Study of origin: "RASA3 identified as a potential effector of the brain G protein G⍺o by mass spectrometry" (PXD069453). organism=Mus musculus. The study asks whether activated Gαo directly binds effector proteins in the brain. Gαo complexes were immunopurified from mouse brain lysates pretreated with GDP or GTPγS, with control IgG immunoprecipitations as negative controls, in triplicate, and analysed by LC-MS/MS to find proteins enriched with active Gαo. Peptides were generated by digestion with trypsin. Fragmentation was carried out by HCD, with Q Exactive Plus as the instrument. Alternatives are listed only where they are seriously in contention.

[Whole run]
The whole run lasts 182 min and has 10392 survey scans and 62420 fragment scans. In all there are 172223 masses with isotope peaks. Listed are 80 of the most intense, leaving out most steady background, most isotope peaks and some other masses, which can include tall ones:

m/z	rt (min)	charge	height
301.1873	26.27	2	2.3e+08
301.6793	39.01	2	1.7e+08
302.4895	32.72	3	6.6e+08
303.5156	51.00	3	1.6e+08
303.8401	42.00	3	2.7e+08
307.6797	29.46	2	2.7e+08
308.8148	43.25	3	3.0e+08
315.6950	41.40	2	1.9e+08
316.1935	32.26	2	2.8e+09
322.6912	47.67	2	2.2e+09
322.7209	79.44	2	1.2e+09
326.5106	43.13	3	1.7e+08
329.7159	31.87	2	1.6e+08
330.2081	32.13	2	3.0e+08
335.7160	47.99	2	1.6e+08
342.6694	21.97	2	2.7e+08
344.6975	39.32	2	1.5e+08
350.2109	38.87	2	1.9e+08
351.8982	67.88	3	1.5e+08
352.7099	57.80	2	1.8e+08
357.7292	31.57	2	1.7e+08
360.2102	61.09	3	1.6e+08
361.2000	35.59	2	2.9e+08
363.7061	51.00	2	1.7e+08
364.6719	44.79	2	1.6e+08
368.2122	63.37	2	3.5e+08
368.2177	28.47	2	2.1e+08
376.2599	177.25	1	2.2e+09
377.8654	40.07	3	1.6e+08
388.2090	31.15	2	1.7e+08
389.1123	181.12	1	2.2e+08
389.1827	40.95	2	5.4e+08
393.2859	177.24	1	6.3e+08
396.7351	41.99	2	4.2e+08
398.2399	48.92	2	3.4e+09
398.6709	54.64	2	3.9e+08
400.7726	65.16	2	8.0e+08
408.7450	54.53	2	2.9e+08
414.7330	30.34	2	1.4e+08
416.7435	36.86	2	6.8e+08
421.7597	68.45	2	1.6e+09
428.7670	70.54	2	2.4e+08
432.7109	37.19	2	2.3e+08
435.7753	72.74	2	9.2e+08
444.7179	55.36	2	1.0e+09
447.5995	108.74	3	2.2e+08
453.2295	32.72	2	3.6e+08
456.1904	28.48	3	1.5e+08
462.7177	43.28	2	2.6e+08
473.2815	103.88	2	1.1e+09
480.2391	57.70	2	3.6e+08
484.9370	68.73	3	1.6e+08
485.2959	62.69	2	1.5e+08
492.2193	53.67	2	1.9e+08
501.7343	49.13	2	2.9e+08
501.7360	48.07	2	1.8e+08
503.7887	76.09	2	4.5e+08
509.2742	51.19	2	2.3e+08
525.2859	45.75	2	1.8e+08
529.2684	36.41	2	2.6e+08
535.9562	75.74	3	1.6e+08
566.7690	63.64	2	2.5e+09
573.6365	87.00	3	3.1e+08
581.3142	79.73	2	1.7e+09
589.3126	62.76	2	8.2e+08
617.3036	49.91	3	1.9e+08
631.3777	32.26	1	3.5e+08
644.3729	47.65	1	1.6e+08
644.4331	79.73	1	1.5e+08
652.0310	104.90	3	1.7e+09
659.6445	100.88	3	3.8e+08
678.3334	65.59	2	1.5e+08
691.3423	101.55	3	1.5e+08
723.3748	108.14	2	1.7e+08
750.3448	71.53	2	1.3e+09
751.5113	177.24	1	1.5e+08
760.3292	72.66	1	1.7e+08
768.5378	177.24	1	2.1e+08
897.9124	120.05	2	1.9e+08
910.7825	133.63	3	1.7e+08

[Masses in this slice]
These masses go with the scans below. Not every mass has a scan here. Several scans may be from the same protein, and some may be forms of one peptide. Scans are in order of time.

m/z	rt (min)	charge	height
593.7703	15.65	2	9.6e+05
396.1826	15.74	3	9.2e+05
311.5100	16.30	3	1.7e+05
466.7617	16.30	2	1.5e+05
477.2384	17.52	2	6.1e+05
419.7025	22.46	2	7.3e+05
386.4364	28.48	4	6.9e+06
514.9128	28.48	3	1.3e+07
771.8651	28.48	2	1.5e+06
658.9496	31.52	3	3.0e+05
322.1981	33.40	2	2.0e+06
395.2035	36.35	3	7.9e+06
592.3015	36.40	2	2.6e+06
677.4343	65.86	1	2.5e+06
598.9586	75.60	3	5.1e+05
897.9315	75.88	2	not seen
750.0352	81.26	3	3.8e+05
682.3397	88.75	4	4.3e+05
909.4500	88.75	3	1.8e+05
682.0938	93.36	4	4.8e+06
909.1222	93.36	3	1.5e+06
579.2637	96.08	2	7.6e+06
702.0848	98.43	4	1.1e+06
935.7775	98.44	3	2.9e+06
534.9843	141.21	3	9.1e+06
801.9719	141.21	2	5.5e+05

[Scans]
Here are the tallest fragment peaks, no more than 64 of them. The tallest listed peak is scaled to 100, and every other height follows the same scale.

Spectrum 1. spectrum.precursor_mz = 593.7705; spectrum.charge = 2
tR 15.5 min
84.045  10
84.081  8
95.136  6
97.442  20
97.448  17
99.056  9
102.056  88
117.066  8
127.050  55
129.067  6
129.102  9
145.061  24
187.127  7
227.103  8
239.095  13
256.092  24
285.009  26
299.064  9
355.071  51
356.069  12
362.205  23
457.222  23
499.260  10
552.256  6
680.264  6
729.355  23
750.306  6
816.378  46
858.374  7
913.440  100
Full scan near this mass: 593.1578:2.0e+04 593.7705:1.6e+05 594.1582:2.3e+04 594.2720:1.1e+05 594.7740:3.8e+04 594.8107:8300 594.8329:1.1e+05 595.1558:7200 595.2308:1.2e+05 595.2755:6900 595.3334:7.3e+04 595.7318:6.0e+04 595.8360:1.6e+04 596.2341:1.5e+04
Sequence: GSEPSTEHSQK 0.99
Ions assigned: 84.045 = immonium E-H2O, 84.081 = immonium K-NH3, 102.056 = immonium E, 117.066 = a2, 127.050 = b2-H2O, 129.102 = y1-H2O, 145.061 = b2, 227.103 = internal EP, 256.092 = b3-H2O, 362.205 = y3, 457.222 = y8++, 499.260 = y4, 729.355 = y6, 816.378 = y7, 913.440 = y8

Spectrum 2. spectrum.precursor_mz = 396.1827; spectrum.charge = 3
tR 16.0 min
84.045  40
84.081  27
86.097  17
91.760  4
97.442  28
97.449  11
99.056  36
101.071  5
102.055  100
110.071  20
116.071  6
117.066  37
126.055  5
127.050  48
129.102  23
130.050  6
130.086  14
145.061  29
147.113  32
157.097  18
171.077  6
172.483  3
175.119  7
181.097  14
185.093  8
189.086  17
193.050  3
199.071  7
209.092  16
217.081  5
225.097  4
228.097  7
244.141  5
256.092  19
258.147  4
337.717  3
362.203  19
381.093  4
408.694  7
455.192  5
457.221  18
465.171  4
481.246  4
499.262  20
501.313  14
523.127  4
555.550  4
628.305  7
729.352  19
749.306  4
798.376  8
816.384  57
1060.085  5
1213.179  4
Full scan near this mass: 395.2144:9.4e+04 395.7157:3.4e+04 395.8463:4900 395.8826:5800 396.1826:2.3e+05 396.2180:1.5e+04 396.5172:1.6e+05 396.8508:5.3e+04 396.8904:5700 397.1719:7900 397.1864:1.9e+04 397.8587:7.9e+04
Same neutral mass as scan 1, at another charge. The peaks in common include scan 1's b2, y3, y4, y6, y7 and y8++.
Sequence: GSEPSTEHSQK 0.99
Ions assigned: 84.045 = immonium E-H2O, 84.081 = immonium K-NH3, 101.071 = immonium Q, 102.055 = immonium E, 110.071 = immonium H, 117.066 = a2, 127.050 = b2-H2O, 129.102 = y1-H2O, 130.086 = y1-NH3, 145.061 = b2, 147.113 = y1, 157.097 = internal PS-CO, 171.077 = internal ST-H2O, 185.093 = internal PS, 189.086 = internal ST, 199.071 = internal SE-H2O, 217.081 = internal SE, 225.097 = internal HS, 256.092 = b3-H2O, 258.147 = y2-NH3, 362.203 = y3, 408.694 = y7++, 457.221 = y8++, 481.246 = y4-H2O, 499.262 = y4, 628.305 = y5, 729.352 = y6, 798.376 = y7-H2O, 816.384 = y7

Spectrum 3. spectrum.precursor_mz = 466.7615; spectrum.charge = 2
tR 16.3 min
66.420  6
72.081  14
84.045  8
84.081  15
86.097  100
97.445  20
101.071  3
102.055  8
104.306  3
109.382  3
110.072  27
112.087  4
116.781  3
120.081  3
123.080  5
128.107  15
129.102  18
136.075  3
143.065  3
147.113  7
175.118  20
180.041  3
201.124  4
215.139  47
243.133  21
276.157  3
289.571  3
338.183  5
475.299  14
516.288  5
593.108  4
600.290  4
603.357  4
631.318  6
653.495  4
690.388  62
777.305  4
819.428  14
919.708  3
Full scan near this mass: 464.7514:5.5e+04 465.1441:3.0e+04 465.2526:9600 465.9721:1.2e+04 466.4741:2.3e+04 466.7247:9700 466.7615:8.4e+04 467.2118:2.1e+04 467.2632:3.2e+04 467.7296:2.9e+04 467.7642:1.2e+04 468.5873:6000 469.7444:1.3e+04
Sequence: IESQTAKR 0.99
Ions assigned: 84.045 = immonium E-H2O, 84.081 = immonium K-NH3, 86.097 = immonium L/I, 101.071 = immonium Q, 102.055 = immonium E, 112.087 = immonium R-NH3, 175.118 = y1, 215.139 = a2, 243.133 = b2, 475.299 = y4, 603.357 = y5, 690.388 = y6, 819.428 = y7

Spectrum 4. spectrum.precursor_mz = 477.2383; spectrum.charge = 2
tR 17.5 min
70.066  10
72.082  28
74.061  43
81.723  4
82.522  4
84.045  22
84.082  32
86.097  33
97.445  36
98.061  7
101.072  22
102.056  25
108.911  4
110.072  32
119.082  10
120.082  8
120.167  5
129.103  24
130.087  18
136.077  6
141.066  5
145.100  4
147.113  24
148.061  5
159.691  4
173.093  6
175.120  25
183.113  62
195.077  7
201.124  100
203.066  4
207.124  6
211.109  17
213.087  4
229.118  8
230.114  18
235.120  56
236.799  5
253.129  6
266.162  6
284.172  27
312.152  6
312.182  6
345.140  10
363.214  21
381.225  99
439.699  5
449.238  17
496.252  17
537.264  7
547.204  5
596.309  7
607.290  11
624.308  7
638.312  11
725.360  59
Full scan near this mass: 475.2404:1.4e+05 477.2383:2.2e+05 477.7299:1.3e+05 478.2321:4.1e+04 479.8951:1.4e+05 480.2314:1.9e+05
Sequence: EVTQDPHK 0.99
Ions assigned: 70.066 = immonium P, 72.082 = immonium V, 74.061 = immonium T, 84.045 = immonium E-H2O, 84.082 = immonium K-NH3, 101.072 = immonium Q, 102.056 = a1, 110.072 = immonium H, 129.103 = y1-H2O, 130.087 = y1-NH3, 147.113 = y1, 201.124 = a2, 207.124 = internal PH-CO, 211.109 = b2-H2O, 213.087 = internal DP, 229.118 = b2, 230.114 = internal TQ, 235.120 = internal PH, 266.162 = y2-H2O, 284.172 = y2, 312.152 = b3-H2O, 345.140 = internal TQD, 363.214 = y3-H2O, 381.225 = y3, 496.252 = y4, 607.290 = y5-NH3, 624.308 = y5, 725.360 = y6

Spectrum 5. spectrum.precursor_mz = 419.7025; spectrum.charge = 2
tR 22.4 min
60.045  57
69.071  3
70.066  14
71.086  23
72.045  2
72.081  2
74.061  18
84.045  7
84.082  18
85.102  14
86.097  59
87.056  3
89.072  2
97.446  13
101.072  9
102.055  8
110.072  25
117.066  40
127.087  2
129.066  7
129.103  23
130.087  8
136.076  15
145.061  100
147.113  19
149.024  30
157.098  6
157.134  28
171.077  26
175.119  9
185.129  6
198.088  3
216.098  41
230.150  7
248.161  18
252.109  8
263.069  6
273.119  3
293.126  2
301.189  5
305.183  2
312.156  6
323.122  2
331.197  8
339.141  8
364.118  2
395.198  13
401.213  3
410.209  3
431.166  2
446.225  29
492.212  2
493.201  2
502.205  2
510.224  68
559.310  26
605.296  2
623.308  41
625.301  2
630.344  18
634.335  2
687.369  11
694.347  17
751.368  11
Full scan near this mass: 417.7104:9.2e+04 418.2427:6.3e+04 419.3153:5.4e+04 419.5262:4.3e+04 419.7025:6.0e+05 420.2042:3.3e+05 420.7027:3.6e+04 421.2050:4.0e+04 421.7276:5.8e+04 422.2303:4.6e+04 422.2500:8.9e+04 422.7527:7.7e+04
Sequence: SGAIDM[Oxidation]TK 0.99
Ions assigned: 60.045 = a1, 74.061 = immonium T, 84.082 = immonium K-NH3, 86.097 = immonium L/I, 101.072 = internal GA-CO, 117.066 = a2, 129.066 = internal GA, 129.103 = y1-H2O, 130.087 = y1-NH3, 145.061 = b2, 147.113 = y1, 157.134 = internal AI-CO, 185.129 = internal AI, 198.088 = b3-H2O, 216.098 = b3, 230.150 = y2-H2O, 248.161 = y2, 263.069 = internal DM[Oxidation], 312.156 = y5++, 331.197 = y3-CH4SO, 364.118 = internal DM[Oxidation]T, 395.198 = y3, 446.225 = y4-CH4SO, 492.212 = y4-H2O, 493.201 = y4-NH3, 510.224 = y4, 559.310 = y5-CH4SO, 605.296 = y5-H2O, 623.308 = y5, 630.344 = y6-CH4SO, 687.369 = y7-CH4SO, 694.347 = y6, 751.368 = y7

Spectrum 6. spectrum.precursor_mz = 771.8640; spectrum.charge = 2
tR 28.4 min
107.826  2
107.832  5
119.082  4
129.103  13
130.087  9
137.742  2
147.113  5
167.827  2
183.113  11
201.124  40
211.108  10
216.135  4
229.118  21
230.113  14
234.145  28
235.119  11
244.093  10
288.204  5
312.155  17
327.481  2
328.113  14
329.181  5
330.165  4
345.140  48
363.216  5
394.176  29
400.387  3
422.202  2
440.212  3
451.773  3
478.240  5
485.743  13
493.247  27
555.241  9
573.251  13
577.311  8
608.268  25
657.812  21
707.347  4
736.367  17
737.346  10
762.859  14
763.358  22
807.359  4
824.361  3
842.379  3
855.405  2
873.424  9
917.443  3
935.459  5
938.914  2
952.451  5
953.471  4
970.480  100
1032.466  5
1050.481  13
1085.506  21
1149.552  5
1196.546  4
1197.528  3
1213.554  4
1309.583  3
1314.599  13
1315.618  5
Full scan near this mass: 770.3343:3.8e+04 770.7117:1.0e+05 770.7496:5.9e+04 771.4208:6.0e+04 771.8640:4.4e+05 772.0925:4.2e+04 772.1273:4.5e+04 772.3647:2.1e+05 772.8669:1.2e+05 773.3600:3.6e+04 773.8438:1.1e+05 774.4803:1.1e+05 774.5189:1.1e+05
Against scan 4, this peptide measures about 589.25 Da heavier. Shared peaks include scan 4's b2 and y1. Shifted by that mass: that scan's y2 to 873.424 (y7 here), y3 to 970.480 (y8 here), y4 to 1085.506 (y9 here), y5 to 1213.554 (y10 here), y6 to 1314.599 (y11 here).
Sequence: EVTQDPHKDVC[Carbamidomethyl]SK 0.99
Ions assigned: 129.103 = y1-H2O, 130.087 = y1-NH3, 147.113 = y1, 201.124 = a2, 211.108 = b2-H2O, 216.135 = y2-H2O, 229.118 = b2, 230.113 = internal TQ, 234.145 = y2, 235.119 = internal PH, 244.093 = internal QD, 312.155 = b3-H2O, 329.181 = internal VTQ, 330.165 = b3, 345.140 = internal TQD, 363.216 = internal PHK, 394.176 = y3, 440.212 = b4-H2O, 478.240 = internal DPHK, 485.743 = y8++, 493.247 = y4, 555.241 = b5-H2O, 573.251 = b5, 577.311 = internal PHKDV, 608.268 = y5, 657.812 = y11++, 707.347 = y12++, 736.367 = y6, 762.859 = precursor-H2O++, 763.358 = precursor-NH3++, 807.359 = b7, 855.405 = y7-H2O, 873.424 = y7, 917.443 = b8-H2O, 935.459 = b8, 952.451 = y8-H2O, 970.480 = y8, 1032.466 = b9-H2O, 1050.481 = b9, 1085.506 = y9, 1149.552 = b10, 1196.546 = y10-NH3, 1213.554 = y10, 1309.583 = b11, 1314.599 = y11

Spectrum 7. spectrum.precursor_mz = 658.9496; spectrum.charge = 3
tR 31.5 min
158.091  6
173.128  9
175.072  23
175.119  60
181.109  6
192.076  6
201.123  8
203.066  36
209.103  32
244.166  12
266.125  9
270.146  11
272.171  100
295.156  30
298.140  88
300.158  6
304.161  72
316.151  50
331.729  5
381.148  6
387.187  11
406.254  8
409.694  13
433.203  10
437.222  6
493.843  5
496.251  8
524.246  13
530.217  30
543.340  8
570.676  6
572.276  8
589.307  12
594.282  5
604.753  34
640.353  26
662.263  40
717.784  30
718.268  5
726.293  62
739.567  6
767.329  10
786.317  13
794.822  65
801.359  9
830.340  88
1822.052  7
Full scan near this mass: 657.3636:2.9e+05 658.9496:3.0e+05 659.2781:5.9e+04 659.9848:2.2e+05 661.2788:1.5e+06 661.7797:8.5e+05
Sequence: DSLAHQDTC[Carbamidomethyl]ENDREER 0.90
Ions assigned: 158.091 = y1-NH3, 173.128 = internal SL-CO, 175.072 = a2, 175.119 = y1, 181.109 = internal AH-CO, 201.123 = internal SL, 203.066 = b2, 209.103 = internal AH, 266.125 = internal HQ, 295.156 = y4++, 298.140 = b3-H2O, 304.161 = y2, 316.151 = b3, 387.187 = b4, 409.694 = y6++, 433.203 = y3, 496.251 = a5, 524.246 = b5, 530.217 = internal DREE, 572.276 = y4-NH3, 589.307 = y4, 604.753 = y9++, 662.263 = y10++, 717.784 = y11-NH3++, 726.293 = y11++, 767.329 = b7, 786.317 = y12-NH3++, 794.822 = y12++, 830.340 = y13++

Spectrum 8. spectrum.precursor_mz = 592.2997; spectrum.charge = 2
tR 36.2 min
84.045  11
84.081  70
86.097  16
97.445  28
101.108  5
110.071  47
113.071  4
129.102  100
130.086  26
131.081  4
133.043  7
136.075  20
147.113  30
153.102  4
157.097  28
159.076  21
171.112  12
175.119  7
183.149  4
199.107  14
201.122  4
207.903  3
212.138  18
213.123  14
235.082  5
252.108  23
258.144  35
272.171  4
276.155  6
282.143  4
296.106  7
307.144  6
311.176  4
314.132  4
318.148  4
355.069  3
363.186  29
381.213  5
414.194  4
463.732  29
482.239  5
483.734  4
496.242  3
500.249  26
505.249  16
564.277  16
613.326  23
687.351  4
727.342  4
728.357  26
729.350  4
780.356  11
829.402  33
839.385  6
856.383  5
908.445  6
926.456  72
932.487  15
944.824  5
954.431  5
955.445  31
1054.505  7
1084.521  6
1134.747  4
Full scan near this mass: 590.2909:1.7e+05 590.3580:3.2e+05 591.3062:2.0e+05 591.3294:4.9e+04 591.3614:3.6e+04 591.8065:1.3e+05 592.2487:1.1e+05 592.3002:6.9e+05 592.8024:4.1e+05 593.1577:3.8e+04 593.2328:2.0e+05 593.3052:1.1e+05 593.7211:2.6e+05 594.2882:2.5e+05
Sequence: VGTPTDIHSEK 0.99
Ions assigned: 84.045 = immonium E-H2O, 84.081 = immonium K-NH3, 86.097 = immonium L/I, 101.108 = immonium K, 110.071 = immonium H, 129.102 = a2, 130.086 = y1-NH3, 131.081 = internal GT-CO, 147.113 = y1, 157.097 = b2, 159.076 = internal GT, 171.112 = internal TP-CO, 199.107 = internal TP, 258.144 = b3, 276.155 = y2, 314.132 = internal PTD, 363.186 = y3, 463.732 = y8++, 482.239 = y4-H2O, 500.249 = y4, 505.249 = y9-H2O++, 564.277 = internal PTDIH, 613.326 = y5, 728.357 = y6, 829.402 = y7, 908.445 = b9, 926.456 = y8, 1084.521 = y10

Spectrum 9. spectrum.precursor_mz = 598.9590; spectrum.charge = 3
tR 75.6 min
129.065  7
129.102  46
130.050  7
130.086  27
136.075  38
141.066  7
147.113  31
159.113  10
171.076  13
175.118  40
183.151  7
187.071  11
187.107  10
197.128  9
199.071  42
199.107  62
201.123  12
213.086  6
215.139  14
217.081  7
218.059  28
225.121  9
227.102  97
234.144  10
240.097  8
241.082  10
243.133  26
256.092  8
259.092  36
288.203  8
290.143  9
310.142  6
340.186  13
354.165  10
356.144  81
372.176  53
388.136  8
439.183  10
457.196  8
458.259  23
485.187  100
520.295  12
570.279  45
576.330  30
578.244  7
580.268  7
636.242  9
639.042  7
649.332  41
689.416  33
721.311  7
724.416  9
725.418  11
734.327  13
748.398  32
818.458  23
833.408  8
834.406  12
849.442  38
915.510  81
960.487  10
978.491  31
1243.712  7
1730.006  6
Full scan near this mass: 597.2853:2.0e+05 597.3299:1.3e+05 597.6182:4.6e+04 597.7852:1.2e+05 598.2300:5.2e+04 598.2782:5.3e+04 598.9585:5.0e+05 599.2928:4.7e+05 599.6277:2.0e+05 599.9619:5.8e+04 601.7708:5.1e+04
Sequence: VSSSSSESEPELTQLSK 0.90
Ions assigned: 129.102 = y1-H2O, 130.086 = y1-NH3, 147.113 = y1, 159.113 = a2, 187.107 = b2, 234.144 = y2, 458.259 = y8++, 576.330 = y5, 689.416 = y6, 818.458 = y7, 915.510 = y8

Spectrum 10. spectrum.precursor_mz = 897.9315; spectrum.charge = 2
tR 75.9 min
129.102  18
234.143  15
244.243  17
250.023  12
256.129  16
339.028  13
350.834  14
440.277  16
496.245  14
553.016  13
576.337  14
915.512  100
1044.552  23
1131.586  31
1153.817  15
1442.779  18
The same neutral mass as scan 9, at another charge and at about the same time. Recurring here: that scan's y2, y5 and y8.
Sequence: VSSSSSESEPELTQLSK 0.90
Ions assigned: 129.102 = y1-H2O, 234.143 = y2, 256.129 = b3-H2O, 576.337 = y5, 915.512 = y8, 1044.552 = y9, 1131.586 = y10

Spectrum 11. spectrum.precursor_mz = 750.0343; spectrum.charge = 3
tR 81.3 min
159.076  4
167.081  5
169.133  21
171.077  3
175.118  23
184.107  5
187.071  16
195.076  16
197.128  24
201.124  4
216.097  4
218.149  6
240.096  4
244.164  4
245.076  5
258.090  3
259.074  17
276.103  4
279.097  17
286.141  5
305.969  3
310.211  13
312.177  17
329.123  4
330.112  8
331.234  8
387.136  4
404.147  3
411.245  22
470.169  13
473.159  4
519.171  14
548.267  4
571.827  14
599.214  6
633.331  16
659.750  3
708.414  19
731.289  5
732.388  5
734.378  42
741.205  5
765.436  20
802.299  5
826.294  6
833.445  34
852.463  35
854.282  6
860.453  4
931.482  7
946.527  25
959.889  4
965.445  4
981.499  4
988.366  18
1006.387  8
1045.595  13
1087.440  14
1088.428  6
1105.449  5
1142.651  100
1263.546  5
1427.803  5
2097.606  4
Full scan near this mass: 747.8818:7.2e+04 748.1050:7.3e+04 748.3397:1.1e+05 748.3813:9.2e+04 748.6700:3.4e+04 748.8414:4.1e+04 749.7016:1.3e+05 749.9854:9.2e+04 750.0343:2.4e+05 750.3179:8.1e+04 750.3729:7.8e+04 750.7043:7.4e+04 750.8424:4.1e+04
Sequence: QM[Oxidation]AGTEGEGEVPVLVTSENRK selected as M+1 0.90
Ions assigned: 159.076 = internal GT, 169.133 = internal VP-CO, 187.071 = internal EG, 197.128 = internal VP, 201.124 = internal VT, 258.090 = b2-H2O, 259.074 = b2-NH3, 276.103 = b2, 286.141 = internal GEV, 310.211 = internal PVL, 329.123 = b3-H2O, 330.112 = b3-NH3, 387.136 = b4-NH3, 571.827 = y10++, 633.331 = y5, 734.378 = y6, 802.299 = b8-H2O, 833.445 = y7, 946.527 = y8, 988.366 = b10-H2O, 1006.387 = b10, 1045.595 = y9, 1087.440 = b11-H2O, 1088.428 = b11-NH3, 1105.449 = b11, 1142.651 = y10, 1427.803 = y13

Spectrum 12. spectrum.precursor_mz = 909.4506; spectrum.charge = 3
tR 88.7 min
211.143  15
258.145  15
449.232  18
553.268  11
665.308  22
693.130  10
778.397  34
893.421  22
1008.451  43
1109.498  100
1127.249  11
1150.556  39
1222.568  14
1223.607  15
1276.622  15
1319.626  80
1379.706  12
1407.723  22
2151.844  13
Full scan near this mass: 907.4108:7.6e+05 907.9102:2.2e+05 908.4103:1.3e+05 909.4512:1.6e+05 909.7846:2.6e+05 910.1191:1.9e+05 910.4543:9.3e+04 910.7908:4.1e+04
Sequence: VGTPTDIHSEKELPITN[Deamidated]DITDSSQK 0.90
Ions assigned: 211.143 = internal LP, 258.145 = b3, 449.232 = y4, 553.268 = b6-H2O, 665.308 = y6, 778.397 = y7, 893.421 = y8, 1008.451 = y9, 1109.498 = y10, 1222.568 = y11, 1276.622 = b12-H2O, 1319.626 = y12, 1407.723 = b13

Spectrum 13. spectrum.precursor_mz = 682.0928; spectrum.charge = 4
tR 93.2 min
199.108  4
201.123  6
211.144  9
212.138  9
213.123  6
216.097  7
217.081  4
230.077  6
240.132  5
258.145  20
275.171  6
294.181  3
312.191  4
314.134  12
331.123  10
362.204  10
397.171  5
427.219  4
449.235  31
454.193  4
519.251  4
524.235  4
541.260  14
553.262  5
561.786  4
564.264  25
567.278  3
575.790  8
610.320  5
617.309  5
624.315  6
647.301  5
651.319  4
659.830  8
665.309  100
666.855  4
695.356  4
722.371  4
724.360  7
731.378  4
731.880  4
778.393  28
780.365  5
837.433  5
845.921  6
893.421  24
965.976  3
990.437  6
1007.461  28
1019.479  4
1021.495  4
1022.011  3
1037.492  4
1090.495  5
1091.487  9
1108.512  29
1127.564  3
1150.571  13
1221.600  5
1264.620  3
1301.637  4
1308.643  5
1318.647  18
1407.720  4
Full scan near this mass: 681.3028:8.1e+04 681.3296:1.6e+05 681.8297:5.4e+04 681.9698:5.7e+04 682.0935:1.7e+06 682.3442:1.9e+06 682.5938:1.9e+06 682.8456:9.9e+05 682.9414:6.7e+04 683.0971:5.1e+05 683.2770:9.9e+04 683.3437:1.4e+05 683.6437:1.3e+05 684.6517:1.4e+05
Compared with scan 12, this peptide measures about 0.99 Da lighter. The peaks in common include that scan's b3, b13, y4, y6, y7 and y8. Moved by the same mass: that scan's y9 to 1007.461, y10 to 1108.512, y11 to 1221.600, y12 to 1318.647.
Sequence: VGTPTDIHSEKELPITNDITDSSQK 0.99
Ions assigned: 199.108 = internal TP, 211.144 = internal LP, 216.097 = internal TN, 217.081 = internal TD, 230.077 = internal ND, 240.132 = b3-H2O, 258.145 = b3, 275.171 = y2, 294.181 = internal PIT-H2O, 312.191 = internal PIT, 314.134 = internal PTD, 331.123 = internal TND, 362.204 = y3, 427.219 = internal PTDI, 449.235 = y4, 519.251 = b10++, 541.260 = internal PITND, 553.262 = b6-H2O, 564.264 = y5, 647.301 = y6-H2O, 651.319 = y12-NH3++, 659.830 = y12++, 665.309 = y6, 695.356 = b13-H2O++, 778.393 = y7, 893.421 = y8, 965.976 = b18-NH3++, 990.437 = y9-NH3, 1007.461 = y9, 1019.479 = b10-H2O, 1021.495 = y18++, 1022.011 = b19-H2O++, 1037.492 = b10, 1090.495 = y10-H2O, 1091.487 = y10-NH3, 1108.512 = y10, 1221.600 = y11, 1318.647 = y12, 1407.720 = b13

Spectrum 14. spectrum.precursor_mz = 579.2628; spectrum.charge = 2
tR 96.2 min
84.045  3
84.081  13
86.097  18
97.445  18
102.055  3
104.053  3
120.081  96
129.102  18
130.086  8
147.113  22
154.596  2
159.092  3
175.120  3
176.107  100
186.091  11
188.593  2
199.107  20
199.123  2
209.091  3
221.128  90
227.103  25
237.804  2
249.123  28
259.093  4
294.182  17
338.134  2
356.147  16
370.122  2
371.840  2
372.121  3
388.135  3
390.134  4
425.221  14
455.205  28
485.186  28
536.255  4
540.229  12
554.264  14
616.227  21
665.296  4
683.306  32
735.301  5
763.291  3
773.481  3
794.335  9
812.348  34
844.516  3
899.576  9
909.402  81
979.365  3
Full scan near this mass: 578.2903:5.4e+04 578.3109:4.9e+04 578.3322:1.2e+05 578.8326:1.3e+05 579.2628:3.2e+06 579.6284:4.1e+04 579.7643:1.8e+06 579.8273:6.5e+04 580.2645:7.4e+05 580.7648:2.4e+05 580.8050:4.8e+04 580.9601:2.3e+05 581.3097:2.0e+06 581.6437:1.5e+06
Sequence: FTPEEEMFK 0.99
Ions assigned: 84.045 = immonium E-H2O, 84.081 = immonium K-NH3, 102.055 = immonium E, 104.053 = immonium M, 120.081 = immonium F, 129.102 = y1-H2O, 130.086 = y1-NH3, 147.113 = y1, 199.107 = internal TP, 209.091 = internal PE-H2O, 221.128 = a2, 227.103 = internal PE, 249.123 = b2, 259.093 = internal EE, 294.182 = y2, 338.134 = internal PEE-H2O, 356.147 = internal PEE, 370.122 = internal EEE-H2O, 372.121 = internal EEM-H2O, 388.135 = internal EEE, 390.134 = internal EEM, 425.221 = y3, 455.205 = y7++, 485.186 = internal PEEE, 536.255 = y4-H2O, 554.264 = y4, 616.227 = internal PEEEM, 665.296 = y5-H2O, 683.306 = y5, 763.291 = internal PEEEMF, 794.335 = y6-H2O, 812.348 = y6, 909.402 = y7

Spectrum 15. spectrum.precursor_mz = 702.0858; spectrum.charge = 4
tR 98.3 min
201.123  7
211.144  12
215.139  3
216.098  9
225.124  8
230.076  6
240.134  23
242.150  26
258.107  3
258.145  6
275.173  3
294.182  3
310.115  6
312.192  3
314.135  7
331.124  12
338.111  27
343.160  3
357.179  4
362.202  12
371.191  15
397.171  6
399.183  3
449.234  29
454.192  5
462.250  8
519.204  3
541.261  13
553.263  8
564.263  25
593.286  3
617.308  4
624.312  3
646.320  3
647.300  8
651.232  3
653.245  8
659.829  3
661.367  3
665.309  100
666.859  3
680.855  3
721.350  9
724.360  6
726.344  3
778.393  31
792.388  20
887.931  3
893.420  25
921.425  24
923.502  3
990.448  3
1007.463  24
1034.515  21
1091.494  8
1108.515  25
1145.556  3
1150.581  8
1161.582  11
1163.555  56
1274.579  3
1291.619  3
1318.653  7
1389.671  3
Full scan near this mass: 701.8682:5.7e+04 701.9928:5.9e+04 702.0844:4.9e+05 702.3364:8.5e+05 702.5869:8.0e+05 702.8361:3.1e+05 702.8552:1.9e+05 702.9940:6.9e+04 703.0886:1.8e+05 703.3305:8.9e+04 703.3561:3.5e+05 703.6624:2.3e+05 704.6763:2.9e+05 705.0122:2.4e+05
Compared with scan 13, this peptide measures about 79.97 Da heavier. The peaks in common include scan 13's y5, y6, y7, y8, y9, y10, y12 and y12++. Shifted by that mass: that scan's b3 to 338.111.
Sequence: VGT[Phospho]PTDIHSEKELPITNDITDSSQK 0.85; else VGTPT[Phospho]DIHSEKELPITNDITDSSQK 0.05
Localization is not certain.
Ions assigned for the first candidate: 211.144 = internal LP, 215.139 = internal IT, 216.098 = internal TN, 225.124 = y4++, 230.076 = internal ND, 240.134 = b3-H3PO4, 258.145 = y2-NH3, 275.173 = y2, 294.182 = internal PIT-H2O, 310.115 = a3, 312.192 = internal PIT, 314.135 = internal PTD, 331.124 = internal TND, 338.111 = b3, 343.160 = internal NDI, 362.202 = y3, 449.234 = y4, 541.261 = internal PITND, 553.263 = b6-H3PO4, 564.263 = y5, 647.300 = y6-H2O, 651.232 = b6, 659.829 = y12++, 665.309 = y6, 778.393 = y7, 893.420 = y8, 990.448 = y9-NH3, 1007.463 = y9, 1091.494 = y10-NH3, 1108.515 = y10, 1318.653 = y12

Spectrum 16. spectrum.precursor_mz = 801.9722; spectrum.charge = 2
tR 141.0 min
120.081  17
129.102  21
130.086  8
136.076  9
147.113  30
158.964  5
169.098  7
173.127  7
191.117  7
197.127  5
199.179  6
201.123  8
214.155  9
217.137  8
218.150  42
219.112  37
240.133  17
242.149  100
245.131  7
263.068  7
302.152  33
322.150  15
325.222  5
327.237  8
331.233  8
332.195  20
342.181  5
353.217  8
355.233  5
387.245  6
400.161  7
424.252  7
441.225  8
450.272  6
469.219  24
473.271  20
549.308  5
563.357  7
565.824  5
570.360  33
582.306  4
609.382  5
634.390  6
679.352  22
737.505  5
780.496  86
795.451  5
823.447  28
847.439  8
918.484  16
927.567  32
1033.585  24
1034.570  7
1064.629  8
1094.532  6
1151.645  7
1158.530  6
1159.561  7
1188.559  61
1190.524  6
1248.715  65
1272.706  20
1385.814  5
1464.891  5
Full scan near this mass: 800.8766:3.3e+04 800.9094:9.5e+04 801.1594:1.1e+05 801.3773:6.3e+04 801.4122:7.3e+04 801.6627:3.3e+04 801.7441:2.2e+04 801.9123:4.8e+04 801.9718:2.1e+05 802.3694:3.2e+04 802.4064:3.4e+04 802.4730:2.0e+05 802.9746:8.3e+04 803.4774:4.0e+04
Sequence: AGILPSHFPLPAAIAK 0.99
Ions assigned: 120.081 = immonium F, 129.102 = y1-H2O, 130.086 = y1-NH3, 147.113 = y1, 169.098 = internal PA, 201.123 = y2-NH3, 214.155 = a3, 218.150 = y2, 240.133 = internal PAA, 242.149 = b3, 322.150 = internal PSH, 327.237 = a4, 331.233 = y3, 353.217 = internal LPAA, 355.233 = b4, 424.252 = internal PAAIA, 450.272 = internal PLPAA, 469.219 = internal PSHF, 563.357 = internal PLPAAI, 565.824 = b11++, 570.360 = y6, 679.352 = internal PSHFPL, 780.496 = y8, 795.451 = a8, 823.447 = b8, 927.567 = y9, 1033.585 = b10, 1064.629 = y10, 1151.645 = y11, 1248.715 = y12, 1272.706 = b13, 1385.814 = b14

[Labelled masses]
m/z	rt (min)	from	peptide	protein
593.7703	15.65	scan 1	GSEPSTEHSQK	Ank2
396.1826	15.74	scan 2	GSEPSTEHSQK	Ank2
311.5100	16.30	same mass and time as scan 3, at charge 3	IESQTAKR	Ank2
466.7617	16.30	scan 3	IESQTAKR	Ank2
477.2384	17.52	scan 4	EVTQDPHK	Ank2
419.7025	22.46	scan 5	SGAIDM[Oxidation]TK	Ank2
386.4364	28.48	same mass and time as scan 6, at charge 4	EVTQDPHKDVC[Carbamidomethyl]SK	Ank2
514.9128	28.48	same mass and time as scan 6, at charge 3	EVTQDPHKDVC[Carbamidomethyl]SK	Ank2
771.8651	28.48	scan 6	EVTQDPHKDVC[Carbamidomethyl]SK	Ank2
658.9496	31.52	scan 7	DSLAHQDTC[Carbamidomethyl]ENDREER	Ank2
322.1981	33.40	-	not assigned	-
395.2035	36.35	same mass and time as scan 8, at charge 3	VGTPTDIHSEK	Ank2
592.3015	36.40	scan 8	VGTPTDIHSEK	Ank2
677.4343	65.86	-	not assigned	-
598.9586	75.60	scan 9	VSSSSSESEPELTQLSK	Ank2
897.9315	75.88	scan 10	VSSSSSESEPELTQLSK	Ank2
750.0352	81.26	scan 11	QM[Oxidation]AGTEGEGEVPVLVTSENRK selected as M+1	Ank2
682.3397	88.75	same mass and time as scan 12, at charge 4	VGTPTDIHSEKELPITN[Deamidated]DITDSSQK	Ank2
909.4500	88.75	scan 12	VGTPTDIHSEKELPITN[Deamidated]DITDSSQK	Ank2
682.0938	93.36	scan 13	VGTPTDIHSEKELPITNDITDSSQK	Ank2
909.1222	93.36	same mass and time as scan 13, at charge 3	VGTPTDIHSEKELPITNDITDSSQK	Ank2
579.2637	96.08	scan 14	FTPEEEMFK	Ank2
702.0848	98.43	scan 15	VGT[Phospho]PTDIHSEKELPITNDITDSSQK (site uncertain)	Ank2
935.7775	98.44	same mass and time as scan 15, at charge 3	VGT[Phospho]PTDIHSEKELPITNDITDSSQK (site uncertain)	Ank2
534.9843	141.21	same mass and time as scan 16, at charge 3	AGILPSHFPLPAAIAK	Ank2
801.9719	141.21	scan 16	AGILPSHFPLPAAIAK	Ank2

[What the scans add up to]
- Scans 1, 2, 3, 4, 5, 6, 7, 8, 9, 10, 11, 12, 13, 14, 15 and 16: 12 peptides of Ankyrin-2 (Ank2, Q8C8R3). These scans cover residues 2010-2017, 2230-2254, 2262-2285, 2439-2454, 2541-2549, 2598-2635, 2770-2785 and 3071-3078 of its 3898 residues.